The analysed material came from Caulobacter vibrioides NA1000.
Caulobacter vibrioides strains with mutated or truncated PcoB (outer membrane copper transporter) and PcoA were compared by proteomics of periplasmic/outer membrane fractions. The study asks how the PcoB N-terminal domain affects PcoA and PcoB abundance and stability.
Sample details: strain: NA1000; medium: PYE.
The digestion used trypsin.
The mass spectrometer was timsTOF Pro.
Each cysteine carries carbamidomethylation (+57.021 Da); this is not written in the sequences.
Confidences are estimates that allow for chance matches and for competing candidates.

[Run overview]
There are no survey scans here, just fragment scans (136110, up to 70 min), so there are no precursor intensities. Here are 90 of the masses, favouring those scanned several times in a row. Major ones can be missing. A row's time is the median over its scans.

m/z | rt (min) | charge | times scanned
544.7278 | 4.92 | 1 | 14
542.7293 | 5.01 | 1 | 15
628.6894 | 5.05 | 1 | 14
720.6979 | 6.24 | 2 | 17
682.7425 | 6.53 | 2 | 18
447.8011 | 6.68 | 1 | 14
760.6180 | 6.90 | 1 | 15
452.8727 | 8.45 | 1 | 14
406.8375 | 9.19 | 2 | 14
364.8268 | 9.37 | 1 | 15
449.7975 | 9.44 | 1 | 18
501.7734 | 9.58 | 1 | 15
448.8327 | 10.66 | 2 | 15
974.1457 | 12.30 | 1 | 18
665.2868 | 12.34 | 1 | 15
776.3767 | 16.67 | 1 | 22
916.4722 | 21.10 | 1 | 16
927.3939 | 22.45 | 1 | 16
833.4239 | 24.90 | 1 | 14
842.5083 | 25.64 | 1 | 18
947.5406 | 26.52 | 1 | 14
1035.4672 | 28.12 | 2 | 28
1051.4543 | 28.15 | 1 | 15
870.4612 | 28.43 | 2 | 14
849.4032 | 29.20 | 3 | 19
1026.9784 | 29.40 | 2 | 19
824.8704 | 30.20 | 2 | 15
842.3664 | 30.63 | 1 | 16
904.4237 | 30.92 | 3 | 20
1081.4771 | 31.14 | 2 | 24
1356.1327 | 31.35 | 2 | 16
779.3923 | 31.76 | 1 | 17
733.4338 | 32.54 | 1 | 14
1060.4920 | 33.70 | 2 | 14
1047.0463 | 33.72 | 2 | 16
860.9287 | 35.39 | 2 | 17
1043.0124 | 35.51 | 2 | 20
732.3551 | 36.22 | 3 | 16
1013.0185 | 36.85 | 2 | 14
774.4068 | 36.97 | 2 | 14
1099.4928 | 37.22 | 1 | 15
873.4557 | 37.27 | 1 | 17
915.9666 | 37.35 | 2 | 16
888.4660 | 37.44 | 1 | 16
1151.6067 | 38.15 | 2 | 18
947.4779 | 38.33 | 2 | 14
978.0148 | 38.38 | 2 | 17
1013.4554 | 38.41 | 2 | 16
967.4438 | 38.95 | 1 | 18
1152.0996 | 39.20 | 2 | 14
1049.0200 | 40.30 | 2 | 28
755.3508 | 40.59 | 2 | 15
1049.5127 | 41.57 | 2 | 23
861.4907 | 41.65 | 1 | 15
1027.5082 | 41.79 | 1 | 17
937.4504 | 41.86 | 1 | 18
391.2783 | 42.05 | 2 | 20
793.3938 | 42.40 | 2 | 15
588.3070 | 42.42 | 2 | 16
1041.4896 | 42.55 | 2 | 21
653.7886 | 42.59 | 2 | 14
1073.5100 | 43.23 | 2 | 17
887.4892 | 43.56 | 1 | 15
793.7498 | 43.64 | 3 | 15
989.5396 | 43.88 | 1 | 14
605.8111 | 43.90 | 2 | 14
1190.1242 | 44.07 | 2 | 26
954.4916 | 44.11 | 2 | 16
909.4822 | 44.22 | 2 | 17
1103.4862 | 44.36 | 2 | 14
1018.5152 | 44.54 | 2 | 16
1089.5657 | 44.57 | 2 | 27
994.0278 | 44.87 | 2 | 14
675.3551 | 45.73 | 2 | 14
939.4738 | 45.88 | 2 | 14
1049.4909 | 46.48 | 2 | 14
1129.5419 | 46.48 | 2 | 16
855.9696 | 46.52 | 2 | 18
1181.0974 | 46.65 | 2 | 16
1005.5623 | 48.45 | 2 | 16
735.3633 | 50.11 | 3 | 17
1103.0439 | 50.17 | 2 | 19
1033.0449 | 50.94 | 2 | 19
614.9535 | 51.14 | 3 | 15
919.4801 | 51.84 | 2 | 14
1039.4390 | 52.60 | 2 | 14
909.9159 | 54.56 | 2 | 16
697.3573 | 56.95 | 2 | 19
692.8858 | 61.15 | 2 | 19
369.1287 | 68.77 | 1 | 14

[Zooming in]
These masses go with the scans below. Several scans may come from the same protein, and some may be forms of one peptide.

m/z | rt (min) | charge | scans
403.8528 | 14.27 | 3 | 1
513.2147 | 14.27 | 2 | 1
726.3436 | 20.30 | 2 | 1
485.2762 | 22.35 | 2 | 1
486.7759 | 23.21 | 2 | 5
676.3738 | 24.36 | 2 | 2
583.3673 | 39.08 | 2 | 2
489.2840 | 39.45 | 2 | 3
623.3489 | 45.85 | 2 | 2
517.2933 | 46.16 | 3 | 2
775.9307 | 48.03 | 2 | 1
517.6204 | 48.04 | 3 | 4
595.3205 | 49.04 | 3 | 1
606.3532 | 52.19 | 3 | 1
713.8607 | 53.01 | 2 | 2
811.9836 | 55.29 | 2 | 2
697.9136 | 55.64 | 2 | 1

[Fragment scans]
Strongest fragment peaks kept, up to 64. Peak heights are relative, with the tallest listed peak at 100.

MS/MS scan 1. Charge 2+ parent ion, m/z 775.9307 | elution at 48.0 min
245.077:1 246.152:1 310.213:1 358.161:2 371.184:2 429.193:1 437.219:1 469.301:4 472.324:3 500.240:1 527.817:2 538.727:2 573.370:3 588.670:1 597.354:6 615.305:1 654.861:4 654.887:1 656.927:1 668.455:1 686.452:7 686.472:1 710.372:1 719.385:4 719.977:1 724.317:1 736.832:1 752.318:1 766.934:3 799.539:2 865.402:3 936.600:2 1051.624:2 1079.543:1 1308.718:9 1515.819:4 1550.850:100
Interpretation: LQ(deam)DAADHLLTIIAR (0.99)
Protein: Thioredoxin (CCNA_00109, A0A0H3C5Z7)
Peak assignments:
245.077 1 ?
246.152 1 y2
310.213 1 ?
358.161 2 b3
371.184 2 ?
429.193 1 b4
437.219 1 ?
469.301 4 ?
472.324 3 y4
500.240 1 b5
527.817 2 ?
538.727 2 ?
573.370 3 y5
588.670 1 ?
597.354 6 y11(2+)
615.305 1 ?
654.861 4 y12(2+)
654.887 1 ?
656.927 1 ?
668.455 1 y6-18
686.452 7 y6
686.472 1 ?
710.372 1 y13-18(2+)
719.385 4 y13(2+)
719.977 1 ?
724.317 1 ?
736.832 1 ?
752.318 1 b7
766.934 3 parent-18(2+)
799.539 2 y7
865.402 3 b8
936.600 2 y8
1051.624 2 y9
1079.543 1 b10
1308.718 9 y12
1515.819 4 ?
1550.850 100 parent

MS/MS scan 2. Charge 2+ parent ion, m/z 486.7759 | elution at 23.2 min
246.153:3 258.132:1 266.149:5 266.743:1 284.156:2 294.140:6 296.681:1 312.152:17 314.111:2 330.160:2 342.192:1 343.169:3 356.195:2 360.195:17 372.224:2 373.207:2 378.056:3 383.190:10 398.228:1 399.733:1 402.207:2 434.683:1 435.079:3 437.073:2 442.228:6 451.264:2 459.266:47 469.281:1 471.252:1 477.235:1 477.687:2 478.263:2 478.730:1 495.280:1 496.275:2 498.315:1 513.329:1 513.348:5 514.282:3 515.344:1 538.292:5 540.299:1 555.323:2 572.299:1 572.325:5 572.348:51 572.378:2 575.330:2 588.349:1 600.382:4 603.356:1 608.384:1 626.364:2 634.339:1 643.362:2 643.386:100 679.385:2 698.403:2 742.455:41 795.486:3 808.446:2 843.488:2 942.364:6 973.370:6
Interpretation: ETVAIVNAR (0.99)
Protein: Imidazolonepropionase related amidohydrolase (CCNA_02051, A0A0H3C8U8)
Peak assignments:
246.153 3 y2
258.132 1 ?
266.149 5 ?
266.743 1 ?
284.156 2 ?
294.140 6 ?
296.681 1 ?
312.152 17 b3-18
314.111 2 ?
330.160 2 b3
342.192 1 ?
343.169 3 y3-17
356.195 2 ?
360.195 17 y3
372.224 2 ?
373.207 2 ?
378.056 3 ?
383.190 10 b4-18
398.228 1 ?
399.733 1 ?
402.207 2 ?
434.683 1 ?
435.079 3 ?
437.073 2 ?
442.228 6 y4-17
451.264 2 ?
459.266 47 y4
469.281 1 ?
471.252 1 ?
477.235 1 ?
477.687 2 ?
478.263 2 parent-17(2+)
478.730 1 ?
495.280 1 ?
496.275 2 b5-18
498.315 1 ?
513.329 1 ?
513.348 5 ?
514.282 3 b5
515.344 1 ?
538.292 5 ?
540.299 1 ?
555.323 2 y5-17
572.299 1 ?
572.325 5 ?
572.348 51 y5
572.378 2 ?
575.330 2 ?
588.349 1 ?
600.382 4 ?
603.356 1 ?
608.384 1 ?
626.364 2 y6-17
634.339 1 ?
643.362 2 ?
643.386 100 y6
679.385 2 ?
698.403 2 ?
742.455 41 y7
795.486 3 ?
808.446 2 ?
843.488 2 y8
942.364 6 ?
973.370 6 ?

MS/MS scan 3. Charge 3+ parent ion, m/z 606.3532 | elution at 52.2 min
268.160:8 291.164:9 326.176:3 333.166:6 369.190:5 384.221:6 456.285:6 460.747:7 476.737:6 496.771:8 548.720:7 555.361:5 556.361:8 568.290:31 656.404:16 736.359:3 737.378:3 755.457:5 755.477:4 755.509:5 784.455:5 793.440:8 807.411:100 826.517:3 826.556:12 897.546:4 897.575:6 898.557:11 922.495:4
Interpretation: HGLPYPAALAAVTLVPAR (0.90)
Protein: Imidazolonepropionase related amidohydrolase (CCNA_02051, A0A0H3C8U8)
Peak assignments:
268.160 8 ?
291.164 9 ?
326.176 3 y3-17
333.166 6 ?
369.190 5 ?
384.221 6 ?
456.285 6 ?
460.747 7 b9(2+)
476.737 6 ?
496.771 8 ?
548.720 7 ?
555.361 5 y5
556.361 8 ?
568.290 31 b5
656.404 16 y6
736.359 3 ?
737.378 3 ?
755.457 5 y15(2+)
755.477 4 y7
755.509 5 ?
784.455 5 ?
793.440 8 ?
807.411 100 b8
826.517 3 y8
826.556 12 ?
897.546 4 y9
897.575 6 ?
898.557 11 ?
922.495 4 ?

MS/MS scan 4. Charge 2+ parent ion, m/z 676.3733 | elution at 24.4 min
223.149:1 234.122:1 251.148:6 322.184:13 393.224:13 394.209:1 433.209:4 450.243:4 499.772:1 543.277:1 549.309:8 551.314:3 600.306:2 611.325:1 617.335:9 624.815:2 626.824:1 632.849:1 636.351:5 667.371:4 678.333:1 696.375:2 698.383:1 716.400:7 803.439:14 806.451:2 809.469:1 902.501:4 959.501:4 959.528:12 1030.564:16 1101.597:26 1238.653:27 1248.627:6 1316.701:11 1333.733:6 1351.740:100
Interpretation: LHAAGVSVAINGSR (0.99)
Protein: Imidazolonepropionase related amidohydrolase (CCNA_02051, A0A0H3C8U8)
Peak assignments:
223.149 1 ?
234.122 1 ?
251.148 6 b2
322.184 13 b3
393.224 13 b4
394.209 1 ?
433.209 4 y4
450.243 4 b5
499.772 1 ?
543.277 1 ?
549.309 8 b6
551.314 3 y12(2+)
600.306 2 y6-17
611.325 1 y13-17(2+)
617.335 9 y6
624.815 2 ?
626.824 1 ?
632.849 1 ?
636.351 5 b7
667.371 4 parent-18(2+)
678.333 1 ?
696.375 2 ?
698.383 1 y7-18
716.400 7 y7
803.439 14 y8
806.451 2 b9
809.469 1 ?
902.501 4 y9
959.501 4 ?
959.528 12 y10
1030.564 16 y11
1101.597 26 y12
1238.653 27 y13
1248.627 6 ?
1316.701 11 ?
1333.733 6 ?
1351.740 100 parent

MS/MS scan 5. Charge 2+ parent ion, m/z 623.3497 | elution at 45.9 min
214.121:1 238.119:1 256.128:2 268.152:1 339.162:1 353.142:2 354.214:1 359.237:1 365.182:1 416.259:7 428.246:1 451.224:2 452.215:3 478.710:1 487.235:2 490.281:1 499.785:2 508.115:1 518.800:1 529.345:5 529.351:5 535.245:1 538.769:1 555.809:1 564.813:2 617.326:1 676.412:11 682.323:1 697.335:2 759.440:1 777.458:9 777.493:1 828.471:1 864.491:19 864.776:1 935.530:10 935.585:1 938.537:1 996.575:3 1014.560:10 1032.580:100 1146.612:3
Interpretation: VNPASTFLGLAR (0.99)
Protein: Imidazolonepropionase related amidohydrolase (CCNA_02051, A0A0H3C8U8)
Peak assignments:
214.121 1 b2
238.119 1 internal PAS-18
256.128 2 internal PAS
268.152 1 ?
339.162 1 ?
353.142 2 ?
354.214 1 ?
359.237 1 y3
365.182 1 b4-17
416.259 7 y4
428.246 1 ?
451.224 2 b5-18
452.215 3 b5-17
478.710 1 ?
487.235 2 ?
490.281 1 ?
499.785 2 ?
508.115 1 ?
518.800 1 ?
529.345 5 y5
529.351 5 ?
535.245 1 ?
538.769 1 ?
555.809 1 ?
564.813 2 y11-18(2+)
617.326 1 internal PASTFL
676.412 11 y6
682.323 1 ?
697.335 2 ?
759.440 1 y7-18
777.458 9 y7
777.493 1 ?
828.471 1 ?
864.491 19 y8
864.776 1 ?
935.530 10 y9
935.585 1 ?
938.537 1 ?
996.575 3 ?
1014.560 10 y10-18
1032.580 100 y10
1146.612 3 y11

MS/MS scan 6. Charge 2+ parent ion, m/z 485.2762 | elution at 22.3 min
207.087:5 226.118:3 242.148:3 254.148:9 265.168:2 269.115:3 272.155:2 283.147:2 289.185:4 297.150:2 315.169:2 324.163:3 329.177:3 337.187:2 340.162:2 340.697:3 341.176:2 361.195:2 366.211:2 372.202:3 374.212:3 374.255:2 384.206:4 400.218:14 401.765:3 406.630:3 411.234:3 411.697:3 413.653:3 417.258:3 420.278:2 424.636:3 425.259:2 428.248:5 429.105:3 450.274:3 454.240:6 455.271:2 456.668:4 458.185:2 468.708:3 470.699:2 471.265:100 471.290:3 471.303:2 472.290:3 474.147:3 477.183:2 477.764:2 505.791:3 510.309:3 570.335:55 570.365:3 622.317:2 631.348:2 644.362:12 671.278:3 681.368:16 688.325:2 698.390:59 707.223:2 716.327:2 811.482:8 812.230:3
Interpretation: ASIQVPAGAR (0.99)
Protein: Imidazolonepropionase related amidohydrolase (CCNA_02051, A0A0H3C8U8)
Peak assignments:
207.087 5 ?
226.118 3 internal PAG
242.148 3 internal IQ
254.148 9 b3-18
265.168 2 ?
269.115 3 ?
272.155 2 ?
283.147 2 ?
289.185 4 ?
297.150 2 ?
315.169 2 ?
324.163 3 ?
329.177 3 ?
337.187 2 ?
340.162 2 ?
340.697 3 ?
341.176 2 ?
361.195 2 ?
366.211 2 ?
372.202 3 ?
374.212 3 y4
374.255 2 ?
384.206 4 ?
400.218 14 b4
401.765 3 ?
406.630 3 ?
411.234 3 ?
411.697 3 ?
413.653 3 ?
417.258 3 ?
420.278 2 ?
424.636 3 ?
425.259 2 ?
428.248 5 internal SIQV
429.105 3 ?
450.274 3 ?
454.240 6 y5-17
455.271 2 ?
456.668 4 ?
458.185 2 ?
468.708 3 ?
470.699 2 ?
471.265 100 y5
471.290 3 ?
471.303 2 ?
472.290 3 ?
474.147 3 ?
477.183 2 ?
477.764 2 ?
505.791 3 ?
510.309 3 ?
570.335 55 y6
570.365 3 ?
622.317 2 ?
631.348 2 ?
644.362 12 ?
671.278 3 ?
681.368 16 y7-17
688.325 2 ?
698.390 59 y7
707.223 2 ?
716.327 2 ?
811.482 8 y8
812.230 3 ?

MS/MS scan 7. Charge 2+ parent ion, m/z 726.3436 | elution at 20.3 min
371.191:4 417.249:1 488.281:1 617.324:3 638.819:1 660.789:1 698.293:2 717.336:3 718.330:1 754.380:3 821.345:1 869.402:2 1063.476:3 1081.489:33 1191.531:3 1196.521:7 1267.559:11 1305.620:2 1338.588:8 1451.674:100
Interpretation: LAADPDDHEARLE (0.99)
Protein: Thioredoxin (CCNA_00109, A0A0H3C5Z7)
Peak assignments:
371.191 4 b4
417.249 1 y3
488.281 1 y4
617.324 3 y5
638.819 1 ?
660.789 1 y12-18(2+)
698.293 2 b7
717.336 3 parent-18(2+)
718.330 1 ?
754.380 3 y6
821.345 1 ?
869.402 2 y7
1063.476 3 y9-18
1081.489 33 y9
1191.531 3 b11
1196.521 7 y10
1267.559 11 y11
1305.620 2 ?
1338.588 8 y12
1451.674 100 parent

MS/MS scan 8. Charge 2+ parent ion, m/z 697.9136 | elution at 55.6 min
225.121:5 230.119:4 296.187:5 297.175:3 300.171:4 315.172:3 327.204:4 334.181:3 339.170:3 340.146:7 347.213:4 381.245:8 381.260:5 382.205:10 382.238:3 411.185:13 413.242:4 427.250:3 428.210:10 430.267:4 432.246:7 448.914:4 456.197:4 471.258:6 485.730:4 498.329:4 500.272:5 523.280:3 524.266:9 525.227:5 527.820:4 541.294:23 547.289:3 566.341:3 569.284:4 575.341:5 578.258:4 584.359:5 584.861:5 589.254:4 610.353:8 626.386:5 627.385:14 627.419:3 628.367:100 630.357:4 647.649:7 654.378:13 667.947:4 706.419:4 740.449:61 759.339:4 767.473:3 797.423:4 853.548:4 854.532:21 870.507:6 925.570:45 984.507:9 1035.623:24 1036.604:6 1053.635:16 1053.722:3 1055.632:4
Interpretation: LDLQALIPVVQ(deam)GK (0.95)
Protein: Imidazolonepropionase related amidohydrolase (CCNA_02051, A0A0H3C8U8)
Peak assignments:
225.121 5 ?
230.119 4 ?
296.187 5 ?
297.175 3 ?
300.171 4 ?
315.172 3 ?
327.204 4 ?
334.181 3 ?
339.170 3 ?
340.146 7 ?
347.213 4 ?
381.245 8 ?
381.260 5 ?
382.205 10 ?
382.238 3 ?
411.185 13 ?
413.242 4 ?
427.250 3 ?
428.210 10 ?
430.267 4 ?
432.246 7 y4
448.914 4 ?
456.197 4 ?
471.258 6 ?
485.730 4 ?
498.329 4 ?
500.272 5 ?
523.280 3 b5-18
524.266 9 b5-17
525.227 5 ?
527.820 4 ?
541.294 23 b5
547.289 3 ?
566.341 3 ?
569.284 4 ?
575.341 5 y11-17(2+)
578.258 4 ?
584.359 5 ?
584.861 5 ?
589.254 4 ?
610.353 8 ?
626.386 5 a6
627.385 14 ?
627.419 3 ?
628.367 100 y6
630.357 4 ?
647.649 7 ?
654.378 13 b6
667.947 4 ?
706.419 4 ?
740.449 61 ?
759.339 4 ?
767.473 3 b7
797.423 4 ?
853.548 4 ?
854.532 21 y8
870.507 6 ?
925.570 45 y9
984.507 9 ?
1035.623 24 ?
1036.604 6 y10-17
1053.635 16 y10
1053.722 3 ?
1055.632 4 ?

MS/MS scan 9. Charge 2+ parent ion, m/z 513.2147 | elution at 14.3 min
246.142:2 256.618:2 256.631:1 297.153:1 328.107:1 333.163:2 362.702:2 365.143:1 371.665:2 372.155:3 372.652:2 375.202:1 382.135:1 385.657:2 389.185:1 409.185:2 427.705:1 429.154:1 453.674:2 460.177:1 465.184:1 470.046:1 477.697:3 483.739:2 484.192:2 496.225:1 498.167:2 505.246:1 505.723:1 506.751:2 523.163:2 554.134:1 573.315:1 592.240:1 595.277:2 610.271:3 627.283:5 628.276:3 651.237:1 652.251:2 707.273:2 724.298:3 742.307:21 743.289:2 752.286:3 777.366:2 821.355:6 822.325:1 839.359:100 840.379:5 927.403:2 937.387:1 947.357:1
Interpretation: ADPDDHEAR (0.99)
Protein: Thioredoxin (CCNA_00109, A0A0H3C5Z7)
Peak assignments:
246.142 2 ?
256.618 2 ?
256.631 1 y4(2+)
297.153 1 ?
328.107 1 ?
333.163 2 ?
362.702 2 ?
365.143 1 ?
371.665 2 y6(2+)
372.155 3 ?
372.652 2 ?
375.202 1 y3
382.135 1 internal DHE
385.657 2 ?
389.185 1 ?
409.185 2 ?
427.705 1 ?
429.154 1 ?
453.674 2 ?
460.177 1 ?
465.184 1 ?
470.046 1 ?
477.697 3 y8(2+)
483.739 2 ?
484.192 2 ?
496.225 1 ?
498.167 2 ?
505.246 1 ?
505.723 1 ?
506.751 2 ?
523.163 2 ?
554.134 1 ?
573.315 1 ?
592.240 1 ?
595.277 2 ?
610.271 3 ?
627.283 5 y5
628.276 3 ?
651.237 1 b6
652.251 2 ?
707.273 2 ?
724.298 3 y6-18
742.307 21 y6
743.289 2 ?
752.286 3 ?
777.366 2 ?
821.355 6 y7-18
822.325 1 y7-17
839.359 100 y7
840.379 5 ?
927.403 2 ?
937.387 1 ?
947.357 1 ?

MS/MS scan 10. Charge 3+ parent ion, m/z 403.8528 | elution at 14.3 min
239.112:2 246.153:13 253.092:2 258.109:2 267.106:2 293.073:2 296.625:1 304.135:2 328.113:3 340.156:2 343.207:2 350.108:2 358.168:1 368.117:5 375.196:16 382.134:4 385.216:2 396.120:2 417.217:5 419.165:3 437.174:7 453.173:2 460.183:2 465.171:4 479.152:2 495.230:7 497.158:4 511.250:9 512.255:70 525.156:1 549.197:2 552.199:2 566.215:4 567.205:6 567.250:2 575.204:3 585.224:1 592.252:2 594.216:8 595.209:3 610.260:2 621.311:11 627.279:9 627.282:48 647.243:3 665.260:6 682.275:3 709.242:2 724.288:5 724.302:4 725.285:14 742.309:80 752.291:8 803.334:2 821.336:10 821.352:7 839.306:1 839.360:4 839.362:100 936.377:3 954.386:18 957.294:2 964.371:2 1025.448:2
Compared with scan 9, the neutral mass is about 184.12 Da heavier. The peaks in common include that scan's y3, y5, y6 and y7.
Interpretation: LAADPDDHEAR (0.99)
Protein: Thioredoxin (CCNA_00109, A0A0H3C5Z7)
Peak assignments:
239.112 2 internal HE-28
246.153 13 y2
253.092 2 internal DH
258.109 2 internal AAD
267.106 2 internal HE
293.073 2 ?
296.625 1 ?
304.135 2 ?
328.113 3 internal DPD
340.156 2 ?
343.207 2 ?
350.108 2 ?
358.168 1 y3-17
368.117 5 internal DDH
375.196 16 y3
382.134 4 internal DHE
385.216 2 ?
396.120 2 ?
417.217 5 ?
419.165 3 ?
437.174 7 ?
453.173 2 internal DHEA
460.183 2 ?
465.171 4 internal PDDH
479.152 2 ?
495.230 7 y4-17
497.158 4 internal DDHE
511.250 9 ?
512.255 70 y4
525.156 1 ?
549.197 2 ?
552.199 2 ?
566.215 4 ?
567.205 6 ?
567.250 2 ?
575.204 3 ?
585.224 1 ?
592.252 2 ?
594.216 8 internal PDDHE
595.209 3 ?
610.260 2 y5-17
621.311 11 ?
627.279 9 ?
627.282 48 y5
647.243 3 ?
665.260 6 ?
682.275 3 ?
709.242 2 ?
724.288 5 ?
724.302 4 y6-18
725.285 14 y6-17
742.309 80 y6
752.291 8 ?
803.334 2 ?
821.336 10 ?
821.352 7 y7-18
839.306 1 ?
839.360 4 ?
839.362 100 y7
936.377 3 y8-18
954.386 18 y8
957.294 2 ?
964.371 2 ?
1025.448 2 ?

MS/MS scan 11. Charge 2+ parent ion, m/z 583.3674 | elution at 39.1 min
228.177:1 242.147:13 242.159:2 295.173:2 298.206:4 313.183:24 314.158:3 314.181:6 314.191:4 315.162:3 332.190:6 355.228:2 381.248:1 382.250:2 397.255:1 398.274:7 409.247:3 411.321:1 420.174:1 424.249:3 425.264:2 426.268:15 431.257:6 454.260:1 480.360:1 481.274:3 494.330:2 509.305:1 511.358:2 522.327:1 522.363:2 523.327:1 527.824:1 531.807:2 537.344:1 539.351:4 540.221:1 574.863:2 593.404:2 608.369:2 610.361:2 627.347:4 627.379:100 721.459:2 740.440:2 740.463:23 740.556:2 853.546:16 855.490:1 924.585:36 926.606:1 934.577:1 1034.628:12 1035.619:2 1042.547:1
Interpretation: LQALIPVVQGK (0.99)
Protein: Imidazolonepropionase related amidohydrolase (CCNA_02051, A0A0H3C8U8)
Peak assignments:
228.177 1 ?
242.147 13 b2
242.159 2 ?
295.173 2 b3-18
298.206 4 ?
313.183 24 b3
314.158 3 ?
314.181 6 y3-18
314.191 4 y6(2+)
315.162 3 y3-17
332.190 6 y3
355.228 2 ?
381.248 1 ?
382.250 2 ?
397.255 1 ?
398.274 7 a4
409.247 3 b4-17
411.321 1 ?
420.174 1 ?
424.249 3 ?
425.264 2 ?
426.268 15 b4
431.257 6 y4
454.260 1 ?
480.360 1 ?
481.274 3 internal PVVQG
494.330 2 ?
509.305 1 ?
511.358 2 a5
522.327 1 b5-17
522.363 2 ?
523.327 1 ?
527.824 1 ?
531.807 2 ?
537.344 1 ?
539.351 4 b5
540.221 1 ?
574.863 2 ?
593.404 2 ?
608.369 2 ?
610.361 2 y6-17
627.347 4 ?
627.379 100 y6
721.459 2 ?
740.440 2 ?
740.463 23 y7
740.556 2 ?
853.546 16 y8
855.490 1 ?
924.585 36 y9
926.606 1 ?
934.577 1 ?
1034.628 12 ?
1035.619 2 y10-17
1042.547 1 ?

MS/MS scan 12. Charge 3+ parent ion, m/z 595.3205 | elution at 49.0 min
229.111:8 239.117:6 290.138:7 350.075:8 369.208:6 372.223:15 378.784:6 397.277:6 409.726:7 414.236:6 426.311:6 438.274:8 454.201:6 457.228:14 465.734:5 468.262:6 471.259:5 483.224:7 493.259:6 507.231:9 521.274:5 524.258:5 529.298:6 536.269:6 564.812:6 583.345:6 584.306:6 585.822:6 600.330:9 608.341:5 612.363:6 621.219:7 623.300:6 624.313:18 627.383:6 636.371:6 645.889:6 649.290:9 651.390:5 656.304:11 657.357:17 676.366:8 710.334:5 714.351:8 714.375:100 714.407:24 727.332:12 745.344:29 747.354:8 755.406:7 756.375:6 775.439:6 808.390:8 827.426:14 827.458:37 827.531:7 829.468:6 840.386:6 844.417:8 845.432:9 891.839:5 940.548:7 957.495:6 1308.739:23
Interpretation: TTSWPTAVLIGGVEQPK (0.99)
Protein: Imidazolonepropionase related amidohydrolase (CCNA_02051, A0A0H3C8U8)
Peak assignments:
229.111 8 ?
239.117 6 ?
290.138 7 b3
350.075 8 ?
369.208 6 ?
372.223 15 y3
378.784 6 ?
397.277 6 internal AVLI
409.726 7 ?
414.236 6 y8(2+)
426.311 6 ?
438.274 8 ?
454.201 6 ?
457.228 14 ?
465.734 5 ?
468.262 6 ?
471.259 5 ?
483.224 7 ?
493.259 6 ?
507.231 9 ?
521.274 5 ?
524.258 5 ?
529.298 6 ?
536.269 6 ?
564.812 6 ?
583.345 6 ?
584.306 6 ?
585.822 6 ?
600.330 9 y5
608.341 5 ?
612.363 6 ?
621.219 7 ?
623.300 6 ?
624.313 18 ?
627.383 6 ?
636.371 6 ?
645.889 6 ?
649.290 9 ?
651.390 5 ?
656.304 11 b6-18
657.357 17 y6
676.366 8 ?
710.334 5 ?
714.351 8 ?
714.375 100 y7
714.407 24 ?
727.332 12 b7-18
745.344 29 b7
747.354 8 ?
755.406 7 ?
756.375 6 ?
775.439 6 ?
808.390 8 ?
827.426 14 ?
827.458 37 y8
827.531 7 ?
829.468 6 ?
840.386 6 ?
844.417 8 b8
845.432 9 ?
891.839 5 ?
940.548 7 y9
957.495 6 b9
1308.739 23 y13

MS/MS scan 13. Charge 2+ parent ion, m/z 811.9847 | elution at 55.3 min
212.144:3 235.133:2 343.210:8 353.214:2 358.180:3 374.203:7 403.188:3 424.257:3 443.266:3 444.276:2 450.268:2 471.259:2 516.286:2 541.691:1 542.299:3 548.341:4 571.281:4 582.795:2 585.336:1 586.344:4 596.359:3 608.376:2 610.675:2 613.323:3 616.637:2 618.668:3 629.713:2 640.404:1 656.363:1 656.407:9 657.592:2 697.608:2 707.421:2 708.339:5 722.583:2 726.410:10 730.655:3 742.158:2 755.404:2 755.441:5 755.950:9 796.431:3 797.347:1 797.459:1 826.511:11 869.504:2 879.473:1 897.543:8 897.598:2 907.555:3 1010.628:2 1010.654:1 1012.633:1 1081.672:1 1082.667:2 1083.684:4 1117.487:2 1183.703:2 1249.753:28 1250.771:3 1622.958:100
Against scan 3, the neutral mass is about 194.08 Da lighter. Recurring here: scan 3's y6, y8, y9 and y15(2+). Moved by the same mass: that scan's b5 to 374.203 (b3 here), b8 to 613.323 (b6 here).
Interpretation: LPYPAALAAVTLVPAR (0.99)
Protein: Imidazolonepropionase related amidohydrolase (CCNA_02051, A0A0H3C8U8)
Peak assignments:
212.144 3 ?
235.133 2 ?
343.210 8 y3
353.214 2 internal PAAL
358.180 3 ?
374.203 7 b3
403.188 3 ?
424.257 3 ?
443.266 3 a4
444.276 2 ?
450.268 2 ?
471.259 2 b4
516.286 2 ?
541.691 1 ?
542.299 3 b5
548.341 4 ?
571.281 4 ?
582.795 2 ?
585.336 1 a6
586.344 4 ?
596.359 3 ?
608.376 2 ?
610.675 2 ?
613.323 3 b6
616.637 2 ?
618.668 3 ?
629.713 2 ?
640.404 1 ?
656.363 1 ?
656.407 9 y6
657.592 2 ?
697.608 2 ?
707.421 2 ?
708.339 5 ?
722.583 2 ?
726.410 10 b7
730.655 3 ?
742.158 2 ?
755.404 2 ?
755.441 5 y15(2+)
755.950 9 ?
796.431 3 ?
797.347 1 ?
797.459 1 b8
826.511 11 y8
869.504 2 ?
879.473 1 ?
897.543 8 y9
897.598 2 ?
907.555 3 ?
1010.628 2 y10
1010.654 1 ?
1012.633 1 ?
1081.672 1 y11
1082.667 2 ?
1083.684 4 ?
1117.487 2 ?
1183.703 2 ?
1249.753 28 y13
1250.771 3 ?
1622.958 100 parent

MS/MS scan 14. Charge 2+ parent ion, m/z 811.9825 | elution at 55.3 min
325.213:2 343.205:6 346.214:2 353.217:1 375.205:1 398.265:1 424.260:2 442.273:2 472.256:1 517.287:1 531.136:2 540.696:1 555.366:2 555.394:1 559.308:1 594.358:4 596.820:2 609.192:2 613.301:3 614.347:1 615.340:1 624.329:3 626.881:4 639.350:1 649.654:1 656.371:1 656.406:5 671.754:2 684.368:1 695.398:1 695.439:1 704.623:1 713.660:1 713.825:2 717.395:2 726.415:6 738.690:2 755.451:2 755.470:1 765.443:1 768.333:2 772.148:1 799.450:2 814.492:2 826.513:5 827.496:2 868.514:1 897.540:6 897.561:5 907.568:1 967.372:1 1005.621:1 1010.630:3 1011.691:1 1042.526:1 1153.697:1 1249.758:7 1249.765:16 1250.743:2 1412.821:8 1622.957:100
The same precursor as scan 13 and at about the same time. The peaks in common include that scan's b7, y3, y6, y8, y9, y10, y13 and y15(2+).
Interpretation: LPYPAALAAVTLVPAR (0.99)
Protein: Imidazolonepropionase related amidohydrolase (CCNA_02051, A0A0H3C8U8)
Peak assignments:
325.213 2 ?
343.205 6 y3
346.214 2 a3
353.217 1 internal PAAL
375.205 1 ?
398.265 1 ?
424.260 2 ?
442.273 2 y4
472.256 1 ?
517.287 1 ?
531.136 2 ?
540.696 1 ?
555.366 2 y5
555.394 1 ?
559.308 1 ?
594.358 4 ?
596.820 2 ?
609.192 2 ?
613.301 3 ?
614.347 1 ?
615.340 1 ?
624.329 3 ?
626.881 4 ?
639.350 1 ?
649.654 1 ?
656.371 1 ?
656.406 5 y6
671.754 2 ?
684.368 1 ?
695.398 1 ?
695.439 1 ?
704.623 1 ?
713.660 1 ?
713.825 2 ?
717.395 2 ?
726.415 6 b7
738.690 2 ?
755.451 2 y15(2+)
755.470 1 y7
765.443 1 ?
768.333 2 ?
772.148 1 ?
799.450 2 ?
814.492 2 ?
826.513 5 y8
827.496 2 ?
868.514 1 ?
897.540 6 ?
897.561 5 y9
907.568 1 ?
967.372 1 ?
1005.621 1 ?
1010.630 3 y10
1011.691 1 ?
1042.526 1 ?
1153.697 1 ?
1249.758 7 ?
1249.765 16 y13
1250.743 2 ?
1412.821 8 y14
1622.957 100 parent

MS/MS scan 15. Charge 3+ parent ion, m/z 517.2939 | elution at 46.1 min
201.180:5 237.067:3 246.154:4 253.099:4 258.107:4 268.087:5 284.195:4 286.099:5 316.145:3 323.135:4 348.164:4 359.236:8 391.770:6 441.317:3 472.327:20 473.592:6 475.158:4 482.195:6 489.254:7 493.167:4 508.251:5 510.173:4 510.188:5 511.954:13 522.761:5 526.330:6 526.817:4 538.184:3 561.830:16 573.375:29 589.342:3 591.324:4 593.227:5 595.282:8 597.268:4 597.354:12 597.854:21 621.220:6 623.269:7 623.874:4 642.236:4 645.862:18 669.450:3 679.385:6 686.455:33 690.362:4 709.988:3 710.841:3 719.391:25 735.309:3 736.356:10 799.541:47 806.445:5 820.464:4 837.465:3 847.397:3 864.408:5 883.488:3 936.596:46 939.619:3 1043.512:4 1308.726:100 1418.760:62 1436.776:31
Compared with scan 1, the neutral mass is about 0.99 Da lighter. Shared peaks include scan 1's y2, y4, y5, y6, y7, y8, y11(2+) and y12. Shifted by that mass: scan 1's b8 to 864.408.
Interpretation: LQDAADHLLTIIAR (0.99)
Protein: Thioredoxin (CCNA_00109, A0A0H3C5Z7)
Peak assignments:
201.180 5 ?
237.067 3 ?
246.154 4 y2
253.099 4 ?
258.107 4 internal DAA
268.087 5 ?
284.195 4 ?
286.099 5 ?
316.145 3 ?
323.135 4 ?
348.164 4 ?
359.236 8 y3
391.770 6 ?
441.317 3 ?
472.327 20 y4
473.592 6 ?
475.158 4 ?
482.195 6 ?
489.254 7 b9(2+)
493.167 4 ?
508.251 5 ?
510.173 4 ?
510.188 5 ?
511.954 13 ?
522.761 5 ?
526.330 6 ?
526.817 4 ?
538.184 3 ?
561.830 16 y10(2+)
573.375 29 y5
589.342 3 ?
591.324 4 ?
593.227 5 ?
595.282 8 ?
597.268 4 ?
597.354 12 y11(2+)
597.854 21 ?
621.220 6 ?
623.269 7 ?
623.874 4 ?
642.236 4 ?
645.862 18 y12-18(2+)
669.450 3 ?
679.385 6 b13-18(2+)
686.455 33 y6
690.362 4 ?
709.988 3 ?
710.841 3 ?
719.391 25 ?
735.309 3 ?
736.356 10 ?
799.541 47 y7
806.445 5 ?
820.464 4 ?
837.465 3 ?
847.397 3 b8-17
864.408 5 b8
883.488 3 ?
936.596 46 y8
939.619 3 ?
1043.512 4 ?
1308.726 100 y12
1418.760 62 y13-18
1436.776 31 y13

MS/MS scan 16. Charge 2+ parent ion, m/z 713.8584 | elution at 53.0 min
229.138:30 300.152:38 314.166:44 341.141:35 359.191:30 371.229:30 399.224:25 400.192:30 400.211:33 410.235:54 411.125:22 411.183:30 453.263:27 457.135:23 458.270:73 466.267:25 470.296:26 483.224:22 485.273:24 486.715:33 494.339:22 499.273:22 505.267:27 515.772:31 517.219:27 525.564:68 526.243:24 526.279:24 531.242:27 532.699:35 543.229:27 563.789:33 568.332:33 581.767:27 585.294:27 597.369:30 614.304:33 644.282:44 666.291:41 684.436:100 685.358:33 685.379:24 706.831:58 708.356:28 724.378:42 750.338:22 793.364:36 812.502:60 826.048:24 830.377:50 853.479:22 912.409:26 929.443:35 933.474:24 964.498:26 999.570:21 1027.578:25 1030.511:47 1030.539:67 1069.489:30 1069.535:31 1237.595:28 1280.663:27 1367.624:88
Interpretation: LADVVVWNGDPLE (0.85)
Protein: Imidazolonepropionase related amidohydrolase (CCNA_02051, A0A0H3C8U8)
Peak assignments:
229.138 30 ?
300.152 38 b3
314.166 44 ?
341.141 35 ?
359.191 30 ?
371.229 30 a4
399.224 25 b4
400.192 30 ?
400.211 33 ?
410.235 54 ?
411.125 22 ?
411.183 30 ?
453.263 27 ?
457.135 23 ?
458.270 73 ?
466.267 25 ?
470.296 26 ?
483.224 22 ?
485.273 24 ?
486.715 33 ?
494.339 22 ?
499.273 22 ?
505.267 27 ?
515.772 31 ?
517.219 27 ?
525.564 68 ?
526.243 24 ?
526.279 24 ?
531.242 27 ?
532.699 35 ?
543.229 27 ?
563.789 33 ?
568.332 33 ?
581.767 27 ?
585.294 27 ?
597.369 30 b6
614.304 33 ?
644.282 44 y6
666.291 41 ?
684.436 100 ?
685.358 33 ?
685.379 24 ?
706.831 58 ?
708.356 28 ?
724.378 42 ?
750.338 22 ?
793.364 36 ?
812.502 60 ?
826.048 24 ?
830.377 50 y7
853.479 22 ?
912.409 26 y8-17
929.443 35 y8
933.474 24 ?
964.498 26 ?
999.570 21 ?
1027.578 25 ?
1030.511 47 ?
1030.539 67 ?
1069.489 30 ?
1069.535 31 b10
1237.595 28 ?
1280.663 27 ?
1367.624 88 ?

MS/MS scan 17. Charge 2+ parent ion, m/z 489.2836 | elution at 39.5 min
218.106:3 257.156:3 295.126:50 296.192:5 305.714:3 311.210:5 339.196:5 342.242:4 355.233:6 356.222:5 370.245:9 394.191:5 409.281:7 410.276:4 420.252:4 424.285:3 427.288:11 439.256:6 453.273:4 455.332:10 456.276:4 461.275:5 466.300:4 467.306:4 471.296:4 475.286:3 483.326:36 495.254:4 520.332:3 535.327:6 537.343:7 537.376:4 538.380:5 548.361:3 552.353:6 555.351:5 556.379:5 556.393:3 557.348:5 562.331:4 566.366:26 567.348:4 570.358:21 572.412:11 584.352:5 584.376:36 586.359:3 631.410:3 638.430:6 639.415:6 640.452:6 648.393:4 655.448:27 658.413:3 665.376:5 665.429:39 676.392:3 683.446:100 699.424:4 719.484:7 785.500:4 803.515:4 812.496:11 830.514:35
Interpretation: KQLLTVFE (0.99)
Protein: Thioredoxin (CCNA_00109, A0A0H3C5Z7)
Peak assignments:
218.106 3 ?
257.156 3 b2
295.126 50 y2
296.192 5 ?
305.714 3 ?
311.210 5 ?
339.196 5 ?
342.242 4 ?
355.233 6 internal QLL
356.222 5 ?
370.245 9 b3
394.191 5 y3
409.281 7 ?
410.276 4 ?
420.252 4 ?
424.285 3 ?
427.288 11 internal LLTV
439.256 6 ?
453.273 4 ?
455.332 10 a4
456.276 4 ?
461.275 5 internal LTVF
466.300 4 b4-17
467.306 4 ?
471.296 4 ?
475.286 3 ?
483.326 36 b4
495.254 4 y4
520.332 3 ?
535.327 6 ?
537.343 7 ?
537.376 4 ?
538.380 5 ?
548.361 3 ?
552.353 6 ?
555.351 5 ?
556.379 5 a5
556.393 3 ?
557.348 5 ?
562.331 4 ?
566.366 26 b5-18
567.348 4 b5-17
570.358 21 ?
572.412 11 ?
584.352 5 ?
584.376 36 b5
586.359 3 ?
631.410 3 ?
638.430 6 ?
639.415 6 ?
640.452 6 ?
648.393 4 ?
655.448 27 a6
658.413 3 ?
665.376 5 ?
665.429 39 b6-18
676.392 3 ?
683.446 100 b6
699.424 4 ?
719.484 7 ?
785.500 4 ?
803.515 4 ?
812.496 11 b7-18
830.514 35 b7

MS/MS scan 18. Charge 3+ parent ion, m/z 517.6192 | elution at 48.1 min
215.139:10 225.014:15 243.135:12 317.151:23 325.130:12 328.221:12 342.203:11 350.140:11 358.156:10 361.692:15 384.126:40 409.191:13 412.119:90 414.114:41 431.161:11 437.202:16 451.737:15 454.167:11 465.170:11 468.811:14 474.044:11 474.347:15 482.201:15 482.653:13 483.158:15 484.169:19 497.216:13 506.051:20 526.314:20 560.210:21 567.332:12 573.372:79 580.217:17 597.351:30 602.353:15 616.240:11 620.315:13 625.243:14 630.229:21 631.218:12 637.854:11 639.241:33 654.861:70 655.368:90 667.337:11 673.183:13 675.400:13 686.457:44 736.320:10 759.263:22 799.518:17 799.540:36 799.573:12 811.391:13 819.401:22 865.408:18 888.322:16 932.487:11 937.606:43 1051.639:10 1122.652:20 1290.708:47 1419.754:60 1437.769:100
Same neutral mass as scan 1, at another charge and at about the same time. Recurring here: that scan's b3, b8, y5, y6, y7, y9, y11(2+) and y12(2+).
Interpretation: LQ(deam)DAADHLLTIIAR (0.98)
Protein: Thioredoxin (CCNA_00109, A0A0H3C5Z7)
Peak assignments:
215.139 10 a2
225.014 15 ?
243.135 12 b2
317.151 23 ?
325.130 12 ?
328.221 12 internal LLT
342.203 11 ?
350.140 11 ?
358.156 10 b3
361.692 15 ?
384.126 40 ?
409.191 13 ?
412.119 90 ?
414.114 41 ?
431.161 11 ?
437.202 16 ?
451.737 15 ?
454.167 11 ?
465.170 11 ?
468.811 14 y8(2+)
474.044 11 ?
474.347 15 ?
482.201 15 ?
482.653 13 ?
483.158 15 ?
484.169 19 ?
497.216 13 ?
506.051 20 ?
526.314 20 y9(2+)
560.210 21 ?
567.332 12 ?
573.372 79 y5
580.217 17 ?
597.351 30 y11(2+)
602.353 15 ?
616.240 11 ?
620.315 13 ?
625.243 14 ?
630.229 21 ?
631.218 12 ?
637.854 11 ?
639.241 33 ?
654.861 70 y12(2+)
655.368 90 y12(2+) 13C
667.337 11 ?
673.183 13 ?
675.400 13 ?
686.457 44 y6
736.320 10 ?
759.263 22 ?
799.518 17 ?
799.540 36 y7
799.573 12 ?
811.391 13 ?
819.401 22 ?
865.408 18 b8
888.322 16 ?
932.487 11 ?
937.606 43 ?
1051.639 10 y9
1122.652 20 y10
1290.708 47 y12-18
1419.754 60 y13-18
1437.769 100 y13

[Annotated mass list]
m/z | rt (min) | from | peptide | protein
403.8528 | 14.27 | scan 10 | LAADPDDHEAR | Thioredoxin (A0A0H3C5Z7)
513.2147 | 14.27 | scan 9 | ADPDDHEAR | Thioredoxin (A0A0H3C5Z7)
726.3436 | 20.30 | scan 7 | LAADPDDHEARLE | Thioredoxin (A0A0H3C5Z7)
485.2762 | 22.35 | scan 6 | ASIQVPAGAR | Imidazolonepropionase related amidohydrolase (A0A0H3C8U8)
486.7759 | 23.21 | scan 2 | ETVAIVNAR | Imidazolonepropionase related amidohydrolase (A0A0H3C8U8)
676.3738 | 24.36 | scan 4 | LHAAGVSVAINGSR | Imidazolonepropionase related amidohydrolase (A0A0H3C8U8)
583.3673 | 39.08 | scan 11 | LQALIPVVQGK | Imidazolonepropionase related amidohydrolase (A0A0H3C8U8)
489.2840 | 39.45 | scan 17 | KQLLTVFE | Thioredoxin (A0A0H3C5Z7)
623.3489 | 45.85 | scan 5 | VNPASTFLGLAR | Imidazolonepropionase related amidohydrolase (A0A0H3C8U8)
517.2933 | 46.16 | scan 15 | LQDAADHLLTIIAR | Thioredoxin (A0A0H3C5Z7)
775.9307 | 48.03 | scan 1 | LQ(deam)DAADHLLTIIAR | Thioredoxin (A0A0H3C5Z7)
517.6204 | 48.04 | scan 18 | LQ(deam)DAADHLLTIIAR | Thioredoxin (A0A0H3C5Z7)
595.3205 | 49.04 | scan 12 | TTSWPTAVLIGGVEQPK | Imidazolonepropionase related amidohydrolase (A0A0H3C8U8)
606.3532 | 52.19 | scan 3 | HGLPYPAALAAVTLVPAR | Imidazolonepropionase related amidohydrolase (A0A0H3C8U8)
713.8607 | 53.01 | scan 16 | LADVVVWNGDPLE | Imidazolonepropionase related amidohydrolase (A0A0H3C8U8)
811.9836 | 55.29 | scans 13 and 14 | LPYPAALAAVTLVPAR | Imidazolonepropionase related amidohydrolase (A0A0H3C8U8)
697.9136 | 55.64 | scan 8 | LDLQALIPVVQ(deam)GK | Imidazolonepropionase related amidohydrolase (A0A0H3C8U8)

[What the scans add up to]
- Scans 1, 7, 9, 10, 15, 17 and 18: 5 peptides of Thioredoxin (CCNA_00109, A0A0H3C5Z7). These scans cover residues 223-235, 246-259 and 270-277 of its 299 residues.
- Scans 2, 3, 4, 5, 6, 8, 11, 12, 13, 14 and 16: 10 peptides of Imidazolonepropionase related amidohydrolase (CCNA_02051, A0A0H3C8U8). These scans cover residues 21-29, 55-64, 114-125, 247-259, 333-346, 364-381 and 397-426 of its 450 residues.